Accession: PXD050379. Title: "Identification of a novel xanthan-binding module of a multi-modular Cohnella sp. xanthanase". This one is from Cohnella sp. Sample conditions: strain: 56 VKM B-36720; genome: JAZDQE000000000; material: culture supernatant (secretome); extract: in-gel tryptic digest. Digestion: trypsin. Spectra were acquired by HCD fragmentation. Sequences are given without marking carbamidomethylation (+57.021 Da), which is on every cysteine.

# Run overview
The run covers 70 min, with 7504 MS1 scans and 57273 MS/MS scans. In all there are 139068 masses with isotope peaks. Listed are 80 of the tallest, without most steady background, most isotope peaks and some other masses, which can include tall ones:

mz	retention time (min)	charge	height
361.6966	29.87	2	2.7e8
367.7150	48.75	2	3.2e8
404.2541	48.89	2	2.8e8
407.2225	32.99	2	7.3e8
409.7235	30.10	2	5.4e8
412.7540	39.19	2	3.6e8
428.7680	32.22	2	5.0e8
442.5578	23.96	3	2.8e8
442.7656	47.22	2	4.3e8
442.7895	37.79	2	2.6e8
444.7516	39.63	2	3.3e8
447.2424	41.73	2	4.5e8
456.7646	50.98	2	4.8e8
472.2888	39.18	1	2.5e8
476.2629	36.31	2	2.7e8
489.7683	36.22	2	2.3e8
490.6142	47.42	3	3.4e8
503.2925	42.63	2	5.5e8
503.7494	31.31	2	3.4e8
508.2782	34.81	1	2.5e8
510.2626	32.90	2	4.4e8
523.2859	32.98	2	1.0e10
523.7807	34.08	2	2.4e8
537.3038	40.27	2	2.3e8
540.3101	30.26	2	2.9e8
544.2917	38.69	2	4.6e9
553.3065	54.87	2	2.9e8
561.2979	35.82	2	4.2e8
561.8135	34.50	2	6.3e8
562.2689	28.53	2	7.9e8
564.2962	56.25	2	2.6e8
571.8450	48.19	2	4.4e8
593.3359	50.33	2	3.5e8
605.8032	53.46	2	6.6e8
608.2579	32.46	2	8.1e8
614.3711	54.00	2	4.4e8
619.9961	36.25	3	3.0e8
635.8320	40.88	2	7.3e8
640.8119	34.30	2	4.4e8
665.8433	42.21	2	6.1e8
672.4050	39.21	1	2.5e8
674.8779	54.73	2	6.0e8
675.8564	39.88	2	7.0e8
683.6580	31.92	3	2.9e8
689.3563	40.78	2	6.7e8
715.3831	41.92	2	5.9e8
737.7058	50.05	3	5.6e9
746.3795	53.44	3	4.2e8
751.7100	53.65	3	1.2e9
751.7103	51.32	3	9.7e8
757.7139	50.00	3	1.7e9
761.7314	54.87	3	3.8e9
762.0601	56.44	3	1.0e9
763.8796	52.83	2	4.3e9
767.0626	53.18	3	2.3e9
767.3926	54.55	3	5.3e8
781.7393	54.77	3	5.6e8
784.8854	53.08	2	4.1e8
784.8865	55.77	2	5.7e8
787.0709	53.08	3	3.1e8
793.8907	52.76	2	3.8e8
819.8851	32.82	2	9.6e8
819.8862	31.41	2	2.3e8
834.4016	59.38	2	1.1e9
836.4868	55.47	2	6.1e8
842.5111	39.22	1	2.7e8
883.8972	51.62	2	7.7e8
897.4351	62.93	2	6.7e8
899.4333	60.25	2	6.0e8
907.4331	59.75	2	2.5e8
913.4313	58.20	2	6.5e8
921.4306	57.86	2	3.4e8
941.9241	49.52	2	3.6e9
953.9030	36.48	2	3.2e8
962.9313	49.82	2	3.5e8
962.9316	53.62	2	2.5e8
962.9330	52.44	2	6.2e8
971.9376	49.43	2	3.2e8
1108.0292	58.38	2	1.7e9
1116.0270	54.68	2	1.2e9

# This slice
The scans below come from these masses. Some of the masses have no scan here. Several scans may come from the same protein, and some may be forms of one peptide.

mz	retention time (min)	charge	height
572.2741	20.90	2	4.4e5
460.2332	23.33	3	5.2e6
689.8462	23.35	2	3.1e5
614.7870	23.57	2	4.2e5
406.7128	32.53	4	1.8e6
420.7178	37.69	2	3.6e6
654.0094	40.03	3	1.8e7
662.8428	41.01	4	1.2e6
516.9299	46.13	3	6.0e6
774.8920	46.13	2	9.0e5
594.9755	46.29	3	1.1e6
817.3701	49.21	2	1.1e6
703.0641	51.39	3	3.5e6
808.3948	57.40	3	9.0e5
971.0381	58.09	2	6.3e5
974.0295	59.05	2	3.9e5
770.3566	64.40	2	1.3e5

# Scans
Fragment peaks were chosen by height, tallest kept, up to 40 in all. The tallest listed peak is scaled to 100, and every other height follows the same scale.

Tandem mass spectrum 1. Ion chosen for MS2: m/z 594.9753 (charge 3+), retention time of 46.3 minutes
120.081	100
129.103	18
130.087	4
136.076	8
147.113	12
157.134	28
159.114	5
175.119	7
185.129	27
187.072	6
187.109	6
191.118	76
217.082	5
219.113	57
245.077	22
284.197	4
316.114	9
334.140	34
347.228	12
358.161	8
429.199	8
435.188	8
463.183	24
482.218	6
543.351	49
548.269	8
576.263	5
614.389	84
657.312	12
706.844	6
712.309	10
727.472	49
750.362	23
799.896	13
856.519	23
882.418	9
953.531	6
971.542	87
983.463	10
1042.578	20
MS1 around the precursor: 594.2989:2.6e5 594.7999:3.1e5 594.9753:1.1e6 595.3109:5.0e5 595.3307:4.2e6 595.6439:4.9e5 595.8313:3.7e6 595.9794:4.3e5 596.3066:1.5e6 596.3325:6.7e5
What it could be:
- ALVSVSDKTGITEFCR (99%)
From: Bifunctional purine biosynthesis protein PurH (purH, A0ABT6TPG8, Cohnella hashimotonis)
Matched peaks: imm(F) = 120.081, a2 = 157.134, y1 = 175.119, b2 = 185.129, b3 = 284.197, y3 = 482.218, y11 2+ = 657.312, y12 2+ = 706.844, y5 = 712.309, y13 2+ = 750.362, y14 2+ = 799.896, y7 = 882.418, y8 = 983.463

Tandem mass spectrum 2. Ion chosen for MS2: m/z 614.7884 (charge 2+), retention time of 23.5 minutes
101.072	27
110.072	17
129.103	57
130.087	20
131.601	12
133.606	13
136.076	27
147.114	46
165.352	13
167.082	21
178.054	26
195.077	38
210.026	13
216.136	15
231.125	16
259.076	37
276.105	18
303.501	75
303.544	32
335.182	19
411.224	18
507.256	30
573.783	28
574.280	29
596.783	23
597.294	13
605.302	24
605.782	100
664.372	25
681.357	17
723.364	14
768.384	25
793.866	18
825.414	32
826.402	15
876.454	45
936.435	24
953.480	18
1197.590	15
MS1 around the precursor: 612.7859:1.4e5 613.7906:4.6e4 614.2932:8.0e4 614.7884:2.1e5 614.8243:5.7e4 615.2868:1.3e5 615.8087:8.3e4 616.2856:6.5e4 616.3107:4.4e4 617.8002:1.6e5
What it could be:
- QM[Oxidation]QGSGVNTYK (99%)
From: Catalase (KB449_27805, A0ABT6TPJ9, Cohnella hashimotonis)
Matched peaks: a1 = 101.072, y1-H2O = 129.103, y1-NH3 = 130.087, imm(Y) = 136.076, y1 = 147.114, b2-NH3 = 259.076, b2 = 276.105, y3 = 411.224, y4-H2O = 507.256, parent-H2O 2+ = 605.782, y6 = 681.357, y7 = 768.384, y8 = 825.414, y9-NH3 = 936.435, y9 = 953.480

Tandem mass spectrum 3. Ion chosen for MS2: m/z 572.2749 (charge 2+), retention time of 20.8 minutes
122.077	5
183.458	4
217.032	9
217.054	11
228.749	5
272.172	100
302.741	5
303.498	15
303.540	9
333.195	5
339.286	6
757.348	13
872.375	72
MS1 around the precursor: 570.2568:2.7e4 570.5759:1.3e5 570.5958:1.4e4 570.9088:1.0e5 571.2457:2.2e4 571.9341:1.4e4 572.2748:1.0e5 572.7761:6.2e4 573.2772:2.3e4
What it could be:
- DSPETARDPR (60%)
- another sequence or form (40%)
From: a variant or close relative of Catalase (KB449_27805, A0ABT6TPJ9, Cohnella hashimotonis), if the peptide is right
Matched peaks: y2 = 272.172, b7 = 757.348, b8 = 872.375

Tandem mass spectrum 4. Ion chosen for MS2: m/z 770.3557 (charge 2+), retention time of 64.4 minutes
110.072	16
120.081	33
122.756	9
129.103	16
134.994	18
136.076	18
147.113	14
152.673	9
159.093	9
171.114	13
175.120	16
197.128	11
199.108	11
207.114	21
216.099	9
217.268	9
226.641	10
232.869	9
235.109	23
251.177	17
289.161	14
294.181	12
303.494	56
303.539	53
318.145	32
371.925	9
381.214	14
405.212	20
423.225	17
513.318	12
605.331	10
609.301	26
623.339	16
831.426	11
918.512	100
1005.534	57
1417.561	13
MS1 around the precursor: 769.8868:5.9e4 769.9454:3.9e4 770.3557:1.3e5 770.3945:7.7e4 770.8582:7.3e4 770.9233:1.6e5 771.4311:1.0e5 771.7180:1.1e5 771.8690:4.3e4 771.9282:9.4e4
What it could be: not identified

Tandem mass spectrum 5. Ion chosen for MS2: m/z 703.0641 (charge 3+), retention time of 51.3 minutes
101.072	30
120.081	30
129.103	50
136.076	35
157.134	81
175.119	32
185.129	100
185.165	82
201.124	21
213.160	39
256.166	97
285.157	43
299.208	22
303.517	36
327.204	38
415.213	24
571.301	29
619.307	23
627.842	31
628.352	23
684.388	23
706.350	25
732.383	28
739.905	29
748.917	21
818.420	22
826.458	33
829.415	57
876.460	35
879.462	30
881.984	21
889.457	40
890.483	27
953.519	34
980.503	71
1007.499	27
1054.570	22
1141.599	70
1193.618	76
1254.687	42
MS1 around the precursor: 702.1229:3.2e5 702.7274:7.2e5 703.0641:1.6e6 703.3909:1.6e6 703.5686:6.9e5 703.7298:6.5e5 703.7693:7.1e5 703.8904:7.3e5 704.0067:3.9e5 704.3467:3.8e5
What it could be:
- ALAAQGVQIISTGGTHALLER with an M+1 precursor (99%)
From: Bifunctional purine biosynthesis protein PurH (purH, A0ABT6TPG8, Cohnella hashimotonis)
Matched peaks: imm(Q) = 101.072, a2 = 157.134, y1 = 175.119, b2 = 185.129, int. IS = 201.124, b3 = 256.166, int. QGV = 285.157, a4 = 299.208, b4 = 327.204, y11 2+ = 571.301, y12 2+ = 627.842, y13 2+ = 684.388, y14-NH3 2+ = 739.905, y16 2+ = 826.458, y8-NH3 = 879.462, y17-NH3 2+ = 881.984, y17 2+ = 890.483, y9 = 953.519, y10 = 1054.570, y11 = 1141.599, y12 = 1254.687

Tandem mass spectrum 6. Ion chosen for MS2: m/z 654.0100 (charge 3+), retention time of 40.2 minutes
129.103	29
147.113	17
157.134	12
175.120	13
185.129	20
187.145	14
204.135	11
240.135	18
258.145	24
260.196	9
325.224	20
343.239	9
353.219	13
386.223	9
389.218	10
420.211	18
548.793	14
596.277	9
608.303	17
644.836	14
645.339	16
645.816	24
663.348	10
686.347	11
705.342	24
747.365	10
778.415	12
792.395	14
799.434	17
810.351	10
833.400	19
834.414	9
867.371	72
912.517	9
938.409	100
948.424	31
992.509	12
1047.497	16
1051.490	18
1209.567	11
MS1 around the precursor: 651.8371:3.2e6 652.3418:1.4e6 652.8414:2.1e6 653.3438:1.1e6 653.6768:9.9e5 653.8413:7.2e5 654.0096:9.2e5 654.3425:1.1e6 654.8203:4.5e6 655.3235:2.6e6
What it could be: no reliable match
Seems to contain ions of: VGTIAGCMVTDGK, 2+, precursor 654.82. Ions: y1 = 147.113, y2 = 204.135, b3 = 258.145, y4 = 420.211, y7 = 810.351, y8 = 867.371, y9 = 938.409, y10 = 1051.490, y12 = 1209.567

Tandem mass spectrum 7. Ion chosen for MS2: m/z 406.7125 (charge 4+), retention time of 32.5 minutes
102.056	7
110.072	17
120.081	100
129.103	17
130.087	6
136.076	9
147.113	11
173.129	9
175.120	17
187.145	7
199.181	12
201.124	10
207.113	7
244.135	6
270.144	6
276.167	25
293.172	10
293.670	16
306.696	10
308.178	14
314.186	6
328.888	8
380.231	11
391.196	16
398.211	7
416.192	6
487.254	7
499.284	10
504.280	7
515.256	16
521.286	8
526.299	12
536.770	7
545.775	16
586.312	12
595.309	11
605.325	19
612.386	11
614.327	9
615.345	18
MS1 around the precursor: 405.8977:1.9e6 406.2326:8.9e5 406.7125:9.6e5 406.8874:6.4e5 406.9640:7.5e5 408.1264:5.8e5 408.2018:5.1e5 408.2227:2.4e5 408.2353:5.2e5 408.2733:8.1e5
What it could be:
- FSTVVHGGHSPETLR (90%)
From: Catalase (KB449_27805, A0ABT6TPJ9, Cohnella hashimotonis)
Matched peaks: imm(E) = 102.056, imm(H) = 110.072, imm(F) = 120.081, int. TV-CO = 173.129, y1 = 175.120, int. TV = 201.124, a2 = 207.113, y5 2+ = 308.178, y10-H2O 2+ = 536.770, y10 2+ = 545.775, y11 2+ = 595.309, y5 = 615.345

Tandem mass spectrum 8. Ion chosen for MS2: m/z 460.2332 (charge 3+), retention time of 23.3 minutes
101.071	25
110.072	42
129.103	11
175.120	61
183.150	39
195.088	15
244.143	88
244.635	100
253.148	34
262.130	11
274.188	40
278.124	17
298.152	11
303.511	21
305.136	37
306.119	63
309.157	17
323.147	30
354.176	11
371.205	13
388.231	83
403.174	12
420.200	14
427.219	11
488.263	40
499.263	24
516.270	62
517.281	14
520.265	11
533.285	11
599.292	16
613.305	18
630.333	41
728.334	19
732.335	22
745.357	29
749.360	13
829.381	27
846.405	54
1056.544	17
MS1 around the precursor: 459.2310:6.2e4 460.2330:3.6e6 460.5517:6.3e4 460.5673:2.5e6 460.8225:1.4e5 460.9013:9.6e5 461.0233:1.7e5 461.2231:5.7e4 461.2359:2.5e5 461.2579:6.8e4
What it could be:
- QGHPITDNQNVR (99%)
From: Catalase (KB449_27805, A0ABT6TPJ9, Cohnella hashimotonis)
Matched peaks: a1 = 101.071, imm(H) = 110.072, y1 = 175.120, int. GH = 195.088, y2 = 274.188, b3-H2O = 305.136, b3-NH3 = 306.119, b6-NH3 2+ = 309.157, b3 = 323.147, y3-NH3 = 371.205, y3 = 388.231, b4-NH3 = 403.174, b4 = 420.200, int. PITD = 427.219, y4-NH3 = 499.263, y9-NH3 2+ = 520.265, b5 = 533.285, y5-NH3 = 613.305, y5 = 630.333, y6-NH3 = 728.334, b7-NH3 = 732.335, y6 = 745.357, b7 = 749.360, y7-NH3 = 829.381, y7 = 846.405, y9 = 1056.544

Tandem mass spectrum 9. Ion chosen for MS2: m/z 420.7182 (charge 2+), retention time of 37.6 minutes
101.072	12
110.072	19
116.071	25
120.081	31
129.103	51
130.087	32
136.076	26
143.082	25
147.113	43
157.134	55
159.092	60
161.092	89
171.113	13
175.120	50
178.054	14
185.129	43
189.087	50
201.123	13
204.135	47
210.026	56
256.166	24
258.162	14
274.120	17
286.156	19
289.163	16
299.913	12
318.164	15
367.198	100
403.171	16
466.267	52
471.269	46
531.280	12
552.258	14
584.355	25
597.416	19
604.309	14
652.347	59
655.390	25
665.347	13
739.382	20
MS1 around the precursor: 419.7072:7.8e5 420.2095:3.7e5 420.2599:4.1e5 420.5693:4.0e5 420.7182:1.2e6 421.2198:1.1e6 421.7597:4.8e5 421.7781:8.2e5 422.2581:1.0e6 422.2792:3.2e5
What it could be:
- TSWVYGK (99%)
From: dTDP-4-dehydrorhamnose reductase (DFP98_107128, A0A3D9KD07, Cohnella phaseoli)
Matched peaks: y1-H2O = 129.103, y1-NH3 = 130.087, imm(Y) = 136.076, y1 = 147.113, imm(W) = 159.092, a2 = 161.092, b2 = 189.087, y2 = 204.135, int. WV-CO = 258.162, int. SW = 274.120, int. WV = 286.156, y5-NH3 2+ = 318.164, y3 = 367.198, y4 = 466.267, y5 = 652.347, y6 = 739.382

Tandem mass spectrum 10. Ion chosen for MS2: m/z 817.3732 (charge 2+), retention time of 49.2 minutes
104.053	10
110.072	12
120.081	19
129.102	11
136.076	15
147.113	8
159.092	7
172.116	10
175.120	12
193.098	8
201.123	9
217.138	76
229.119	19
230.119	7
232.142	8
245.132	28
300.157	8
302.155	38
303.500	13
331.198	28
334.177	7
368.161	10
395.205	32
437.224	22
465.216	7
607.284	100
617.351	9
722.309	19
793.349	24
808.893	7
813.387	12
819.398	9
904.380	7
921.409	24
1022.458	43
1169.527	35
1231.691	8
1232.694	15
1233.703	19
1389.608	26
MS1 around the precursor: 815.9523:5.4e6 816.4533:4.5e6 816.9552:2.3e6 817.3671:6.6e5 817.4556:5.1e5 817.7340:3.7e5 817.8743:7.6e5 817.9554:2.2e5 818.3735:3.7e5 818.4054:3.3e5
What it could be:
- MIGYFTQADPDYGR (99%)
From: Catalase (KB449_27805, A0ABT6TPJ9, Cohnella hashimotonis)
Matched peaks: imm(M) = 104.053, imm(F) = 120.081, imm(Y) = 136.076, y1 = 175.120, a2 = 217.138, y2 = 232.142, b2 = 245.132, b3 = 302.155, int. IGY = 334.177, int. GYF = 368.161, y3 = 395.205, a4 = 437.224, b4 = 465.216, y5 = 607.284, y6 = 722.309, y7 = 793.349, y8-NH3 = 904.380, y8 = 921.409, y9 = 1022.458, y10 = 1169.527, y12 = 1389.608

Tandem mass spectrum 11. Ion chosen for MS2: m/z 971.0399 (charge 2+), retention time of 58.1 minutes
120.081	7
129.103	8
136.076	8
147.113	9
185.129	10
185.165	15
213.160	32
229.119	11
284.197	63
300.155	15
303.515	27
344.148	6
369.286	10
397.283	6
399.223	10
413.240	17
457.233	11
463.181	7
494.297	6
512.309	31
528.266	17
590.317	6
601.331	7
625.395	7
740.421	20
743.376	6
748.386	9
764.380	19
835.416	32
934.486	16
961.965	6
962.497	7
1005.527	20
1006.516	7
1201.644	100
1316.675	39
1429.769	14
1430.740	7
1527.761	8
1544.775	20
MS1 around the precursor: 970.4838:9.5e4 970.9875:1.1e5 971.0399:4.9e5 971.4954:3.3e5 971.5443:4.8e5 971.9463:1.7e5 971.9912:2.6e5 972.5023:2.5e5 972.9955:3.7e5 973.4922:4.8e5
What it could be:
- VLALDLDPVAVSSATENVK (99%)
From: Ribosomal protein L11 methyltransferase (prmA, A0ABT6TIH8, Cohnella hashimotonis)
Matched peaks: y1-H2O = 129.103, y1 = 147.113, int. LA = 185.129, a2 = 185.165, b2 = 213.160, int. LD = 229.119, b3 = 284.197, int. ALD = 300.155, int. DLD = 344.148, a4 = 369.286, b4 = 397.283, int. LALD = 413.240, int. LDLD = 457.233, b5-H2O = 494.297, b5 = 512.309, y5 = 590.317, y12 2+ = 601.331, b6 = 625.395, b7 = 740.421, y7 = 748.386, y15-NH3 2+ = 764.380, y8 = 835.416, y9 = 934.486, y10 = 1005.527, y12 = 1201.644, y13 = 1316.675, y14 = 1429.769, y15-NH3 = 1527.761, y15 = 1544.775

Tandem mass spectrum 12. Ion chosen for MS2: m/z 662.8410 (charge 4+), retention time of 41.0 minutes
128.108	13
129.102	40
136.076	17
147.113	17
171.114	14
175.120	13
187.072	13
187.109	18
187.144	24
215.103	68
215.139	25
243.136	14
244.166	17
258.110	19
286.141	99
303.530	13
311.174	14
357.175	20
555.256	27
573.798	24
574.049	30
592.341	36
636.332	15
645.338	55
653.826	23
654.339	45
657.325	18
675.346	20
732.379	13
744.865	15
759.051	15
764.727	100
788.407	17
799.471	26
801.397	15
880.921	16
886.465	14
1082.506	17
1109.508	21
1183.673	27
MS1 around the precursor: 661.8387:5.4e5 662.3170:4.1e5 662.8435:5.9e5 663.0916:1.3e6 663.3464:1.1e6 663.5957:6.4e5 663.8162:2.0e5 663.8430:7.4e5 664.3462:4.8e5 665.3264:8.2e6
What it could be:
- VDAAPGQSPHVNYEPSSLGGLKEAPK (90%)
From: Catalase (KB449_27805, A0ABT6TPJ9, Cohnella hashimotonis)
Matched peaks: y1-H2O = 129.102, imm(Y) = 136.076, y1 = 147.113, int. LG = 171.114, int. DA = 187.072, a2 = 187.109, b2 = 215.103, y2 = 244.166, int. DAA = 258.110, b3 = 286.141, b4 = 357.175, y12 2+ = 592.341, y21 3+ = 732.379, y22 3+ = 764.727, y23 3+ = 788.407, y8 = 799.471, y12 = 1183.673

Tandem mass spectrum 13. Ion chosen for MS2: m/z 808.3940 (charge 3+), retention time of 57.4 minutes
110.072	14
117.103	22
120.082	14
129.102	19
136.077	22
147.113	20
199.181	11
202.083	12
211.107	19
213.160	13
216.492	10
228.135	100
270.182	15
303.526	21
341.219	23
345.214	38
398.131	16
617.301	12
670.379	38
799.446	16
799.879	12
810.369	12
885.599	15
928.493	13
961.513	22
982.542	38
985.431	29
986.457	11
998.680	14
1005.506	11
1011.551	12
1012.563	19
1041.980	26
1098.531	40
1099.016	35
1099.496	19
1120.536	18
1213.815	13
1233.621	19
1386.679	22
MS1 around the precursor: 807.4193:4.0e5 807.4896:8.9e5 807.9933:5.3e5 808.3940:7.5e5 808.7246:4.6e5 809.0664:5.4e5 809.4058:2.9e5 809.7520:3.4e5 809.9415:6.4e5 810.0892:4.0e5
What it could be:
- VQILSDDEHPELDFDPLDPTK (90%)
From: Catalase (KB449_27805, A0ABT6TPJ9, Cohnella hashimotonis)
Matched peaks: imm(H) = 110.072, imm(F) = 120.082, y1-H2O = 129.102, y1 = 147.113, b2-NH3 = 211.107, b2 = 228.135, b3 = 341.219, y3 = 345.214, y6 = 670.379, y17 2+ = 985.431, y18 2+ = 1041.980, y19 2+ = 1098.531, y12 = 1386.679

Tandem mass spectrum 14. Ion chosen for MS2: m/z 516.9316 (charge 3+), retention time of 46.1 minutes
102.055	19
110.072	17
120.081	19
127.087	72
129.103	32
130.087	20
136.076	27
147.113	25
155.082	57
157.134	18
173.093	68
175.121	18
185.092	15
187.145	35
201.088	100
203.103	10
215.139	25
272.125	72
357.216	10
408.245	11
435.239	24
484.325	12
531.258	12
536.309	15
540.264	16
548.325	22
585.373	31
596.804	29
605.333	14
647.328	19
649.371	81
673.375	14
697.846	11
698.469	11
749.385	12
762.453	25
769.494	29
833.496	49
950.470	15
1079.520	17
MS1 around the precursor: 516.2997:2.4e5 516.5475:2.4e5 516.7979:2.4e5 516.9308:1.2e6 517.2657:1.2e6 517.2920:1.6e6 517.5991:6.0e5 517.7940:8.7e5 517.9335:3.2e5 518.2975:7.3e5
What it could be:
- GPTTLENYHFLEK (99%)
From: Catalase (KB449_27805, A0ABT6TPJ9, Cohnella hashimotonis)
Matched peaks: imm(E) = 102.055, imm(H) = 110.072, imm(F) = 120.081, a2 = 127.087, y1-H2O = 129.103, y1-NH3 = 130.087, imm(Y) = 136.076, y1 = 147.113, b2 = 155.082, y8-H2O 2+ = 531.258, y4 = 536.309, y8 2+ = 540.264, y9 2+ = 596.804, y10 2+ = 647.328, y5 = 673.375, y11 2+ = 697.846, y7 = 950.470, y8 = 1079.520

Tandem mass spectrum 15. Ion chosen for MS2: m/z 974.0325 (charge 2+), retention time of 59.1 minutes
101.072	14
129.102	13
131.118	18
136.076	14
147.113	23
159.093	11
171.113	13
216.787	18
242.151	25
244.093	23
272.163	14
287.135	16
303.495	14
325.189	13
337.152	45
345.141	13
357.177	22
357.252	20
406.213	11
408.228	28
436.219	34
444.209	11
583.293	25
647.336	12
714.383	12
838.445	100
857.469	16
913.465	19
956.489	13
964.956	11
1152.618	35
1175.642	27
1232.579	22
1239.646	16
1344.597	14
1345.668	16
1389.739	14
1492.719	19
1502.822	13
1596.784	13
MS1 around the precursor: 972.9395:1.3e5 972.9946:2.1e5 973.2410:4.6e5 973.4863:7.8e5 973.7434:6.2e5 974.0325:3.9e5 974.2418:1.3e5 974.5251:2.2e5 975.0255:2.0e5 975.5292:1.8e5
What it could be:
- AGDTVIDVGTGSGILAIGAMK with an M+1 precursor (90%)
From: Ribosomal protein L11 methyltransferase (prmA, A0ABT6TIH8, Cohnella hashimotonis)
Matched peaks: a2 = 101.072, y1-H2O = 129.102, y1 = 147.113, b3 = 244.093, b4 = 345.141, y4 = 406.213, b5 = 444.209, y13 = 1175.642, y15 = 1389.739, y16 = 1502.822

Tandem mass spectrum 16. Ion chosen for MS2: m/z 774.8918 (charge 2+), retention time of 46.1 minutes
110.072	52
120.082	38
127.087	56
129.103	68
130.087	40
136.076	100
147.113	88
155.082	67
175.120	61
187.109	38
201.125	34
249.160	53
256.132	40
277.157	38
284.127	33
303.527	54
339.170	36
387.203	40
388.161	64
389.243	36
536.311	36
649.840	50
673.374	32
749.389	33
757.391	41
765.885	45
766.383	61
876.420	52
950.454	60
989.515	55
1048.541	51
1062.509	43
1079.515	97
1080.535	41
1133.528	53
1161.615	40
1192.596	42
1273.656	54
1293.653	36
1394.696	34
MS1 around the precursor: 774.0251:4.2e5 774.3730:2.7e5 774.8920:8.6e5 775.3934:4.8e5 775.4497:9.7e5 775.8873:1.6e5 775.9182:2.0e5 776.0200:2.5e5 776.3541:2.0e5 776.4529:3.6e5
Same neutral mass as scan 14, in a different charge state and at about the same time. Recurring here: scan 14's b2, y1, y4, y5 and y8.
What it could be:
- GPTTLENYHFLEK (99%)
From: Catalase (KB449_27805, A0ABT6TPJ9, Cohnella hashimotonis)
Matched peaks: imm(H) = 110.072, imm(F) = 120.082, a2 = 127.087, y1-H2O = 129.103, y1-NH3 = 130.087, imm(Y) = 136.076, y1 = 147.113, b2 = 155.082, b3 = 256.132, b4-H2O = 339.170, y3 = 389.243, y4 = 536.311, y5 = 673.374, parent-H2O 2+ = 765.885, parent-NH3 2+ = 766.383, b8 = 876.420, y8-NH3 = 1062.509, y8 = 1079.515, y9 = 1192.596, y10 = 1293.653, y11 = 1394.696

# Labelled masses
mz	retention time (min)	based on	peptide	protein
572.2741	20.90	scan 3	DSPETARDPR (uncertain)	a variant or close relative of Catalase (A0ABT6TPJ9), if the peptide is right
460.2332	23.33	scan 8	QGHPITDNQNVR	Catalase (A0ABT6TPJ9)
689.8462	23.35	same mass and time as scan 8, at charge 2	QGHPITDNQNVR	Catalase (A0ABT6TPJ9)
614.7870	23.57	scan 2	QM[Oxidation]QGSGVNTYK	Catalase (A0ABT6TPJ9)
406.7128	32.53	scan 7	FSTVVHGGHSPETLR	Catalase (A0ABT6TPJ9)
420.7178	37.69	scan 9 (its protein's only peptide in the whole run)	TSWVYGK	dTDP-4-dehydrorhamnose reductase (A0A3D9KD07) (rests on one peptide)
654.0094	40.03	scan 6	unknown	-
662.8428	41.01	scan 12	VDAAPGQSPHVNYEPSSLGGLKEAPK	Catalase (A0ABT6TPJ9)
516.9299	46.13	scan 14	GPTTLENYHFLEK	Catalase (A0ABT6TPJ9)
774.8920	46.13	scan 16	GPTTLENYHFLEK	Catalase (A0ABT6TPJ9)
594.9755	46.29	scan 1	ALVSVSDKTGITEFCR	purH
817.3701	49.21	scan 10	MIGYFTQADPDYGR	Catalase (A0ABT6TPJ9)
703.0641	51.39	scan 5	ALAAQGVQIISTGGTHALLER with an M+1 precursor	purH
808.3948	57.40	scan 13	VQILSDDEHPELDFDPLDPTK	Catalase (A0ABT6TPJ9)
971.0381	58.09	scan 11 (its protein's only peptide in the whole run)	VLALDLDPVAVSSATENVK	prmA (rests on one peptide)
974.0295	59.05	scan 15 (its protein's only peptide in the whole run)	AGDTVIDVGTGSGILAIGAMK with an M+1 precursor	prmA (rests on one peptide)
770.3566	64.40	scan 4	unknown	-

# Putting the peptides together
- Scans 1 and 5: 2 peptides of Bifunctional purine biosynthesis protein PurH (purH, A0ABT6TPG8, Cohnella hashimotonis). These scans cover residues 6-42 of its 519 residues.
- Scans 2, 7, 8, 10, 12, 13, 14 and 16: 7 peptides of Catalase (KB449_27805, A0ABT6TPJ9, Cohnella hashimotonis). These scans cover residues 25-36, 42-54, 112-126, 210-220, 281-301, 395-420 and 481-494 of its 534 residues. Scan 3 may belong here too.
- Scans 11 and 15: 2 peptides of Ribosomal protein L11 methyltransferase (prmA, A0ABT6TIH8, Cohnella hashimotonis). These scans cover residues 174-194 and 200-218 of its 333 residues.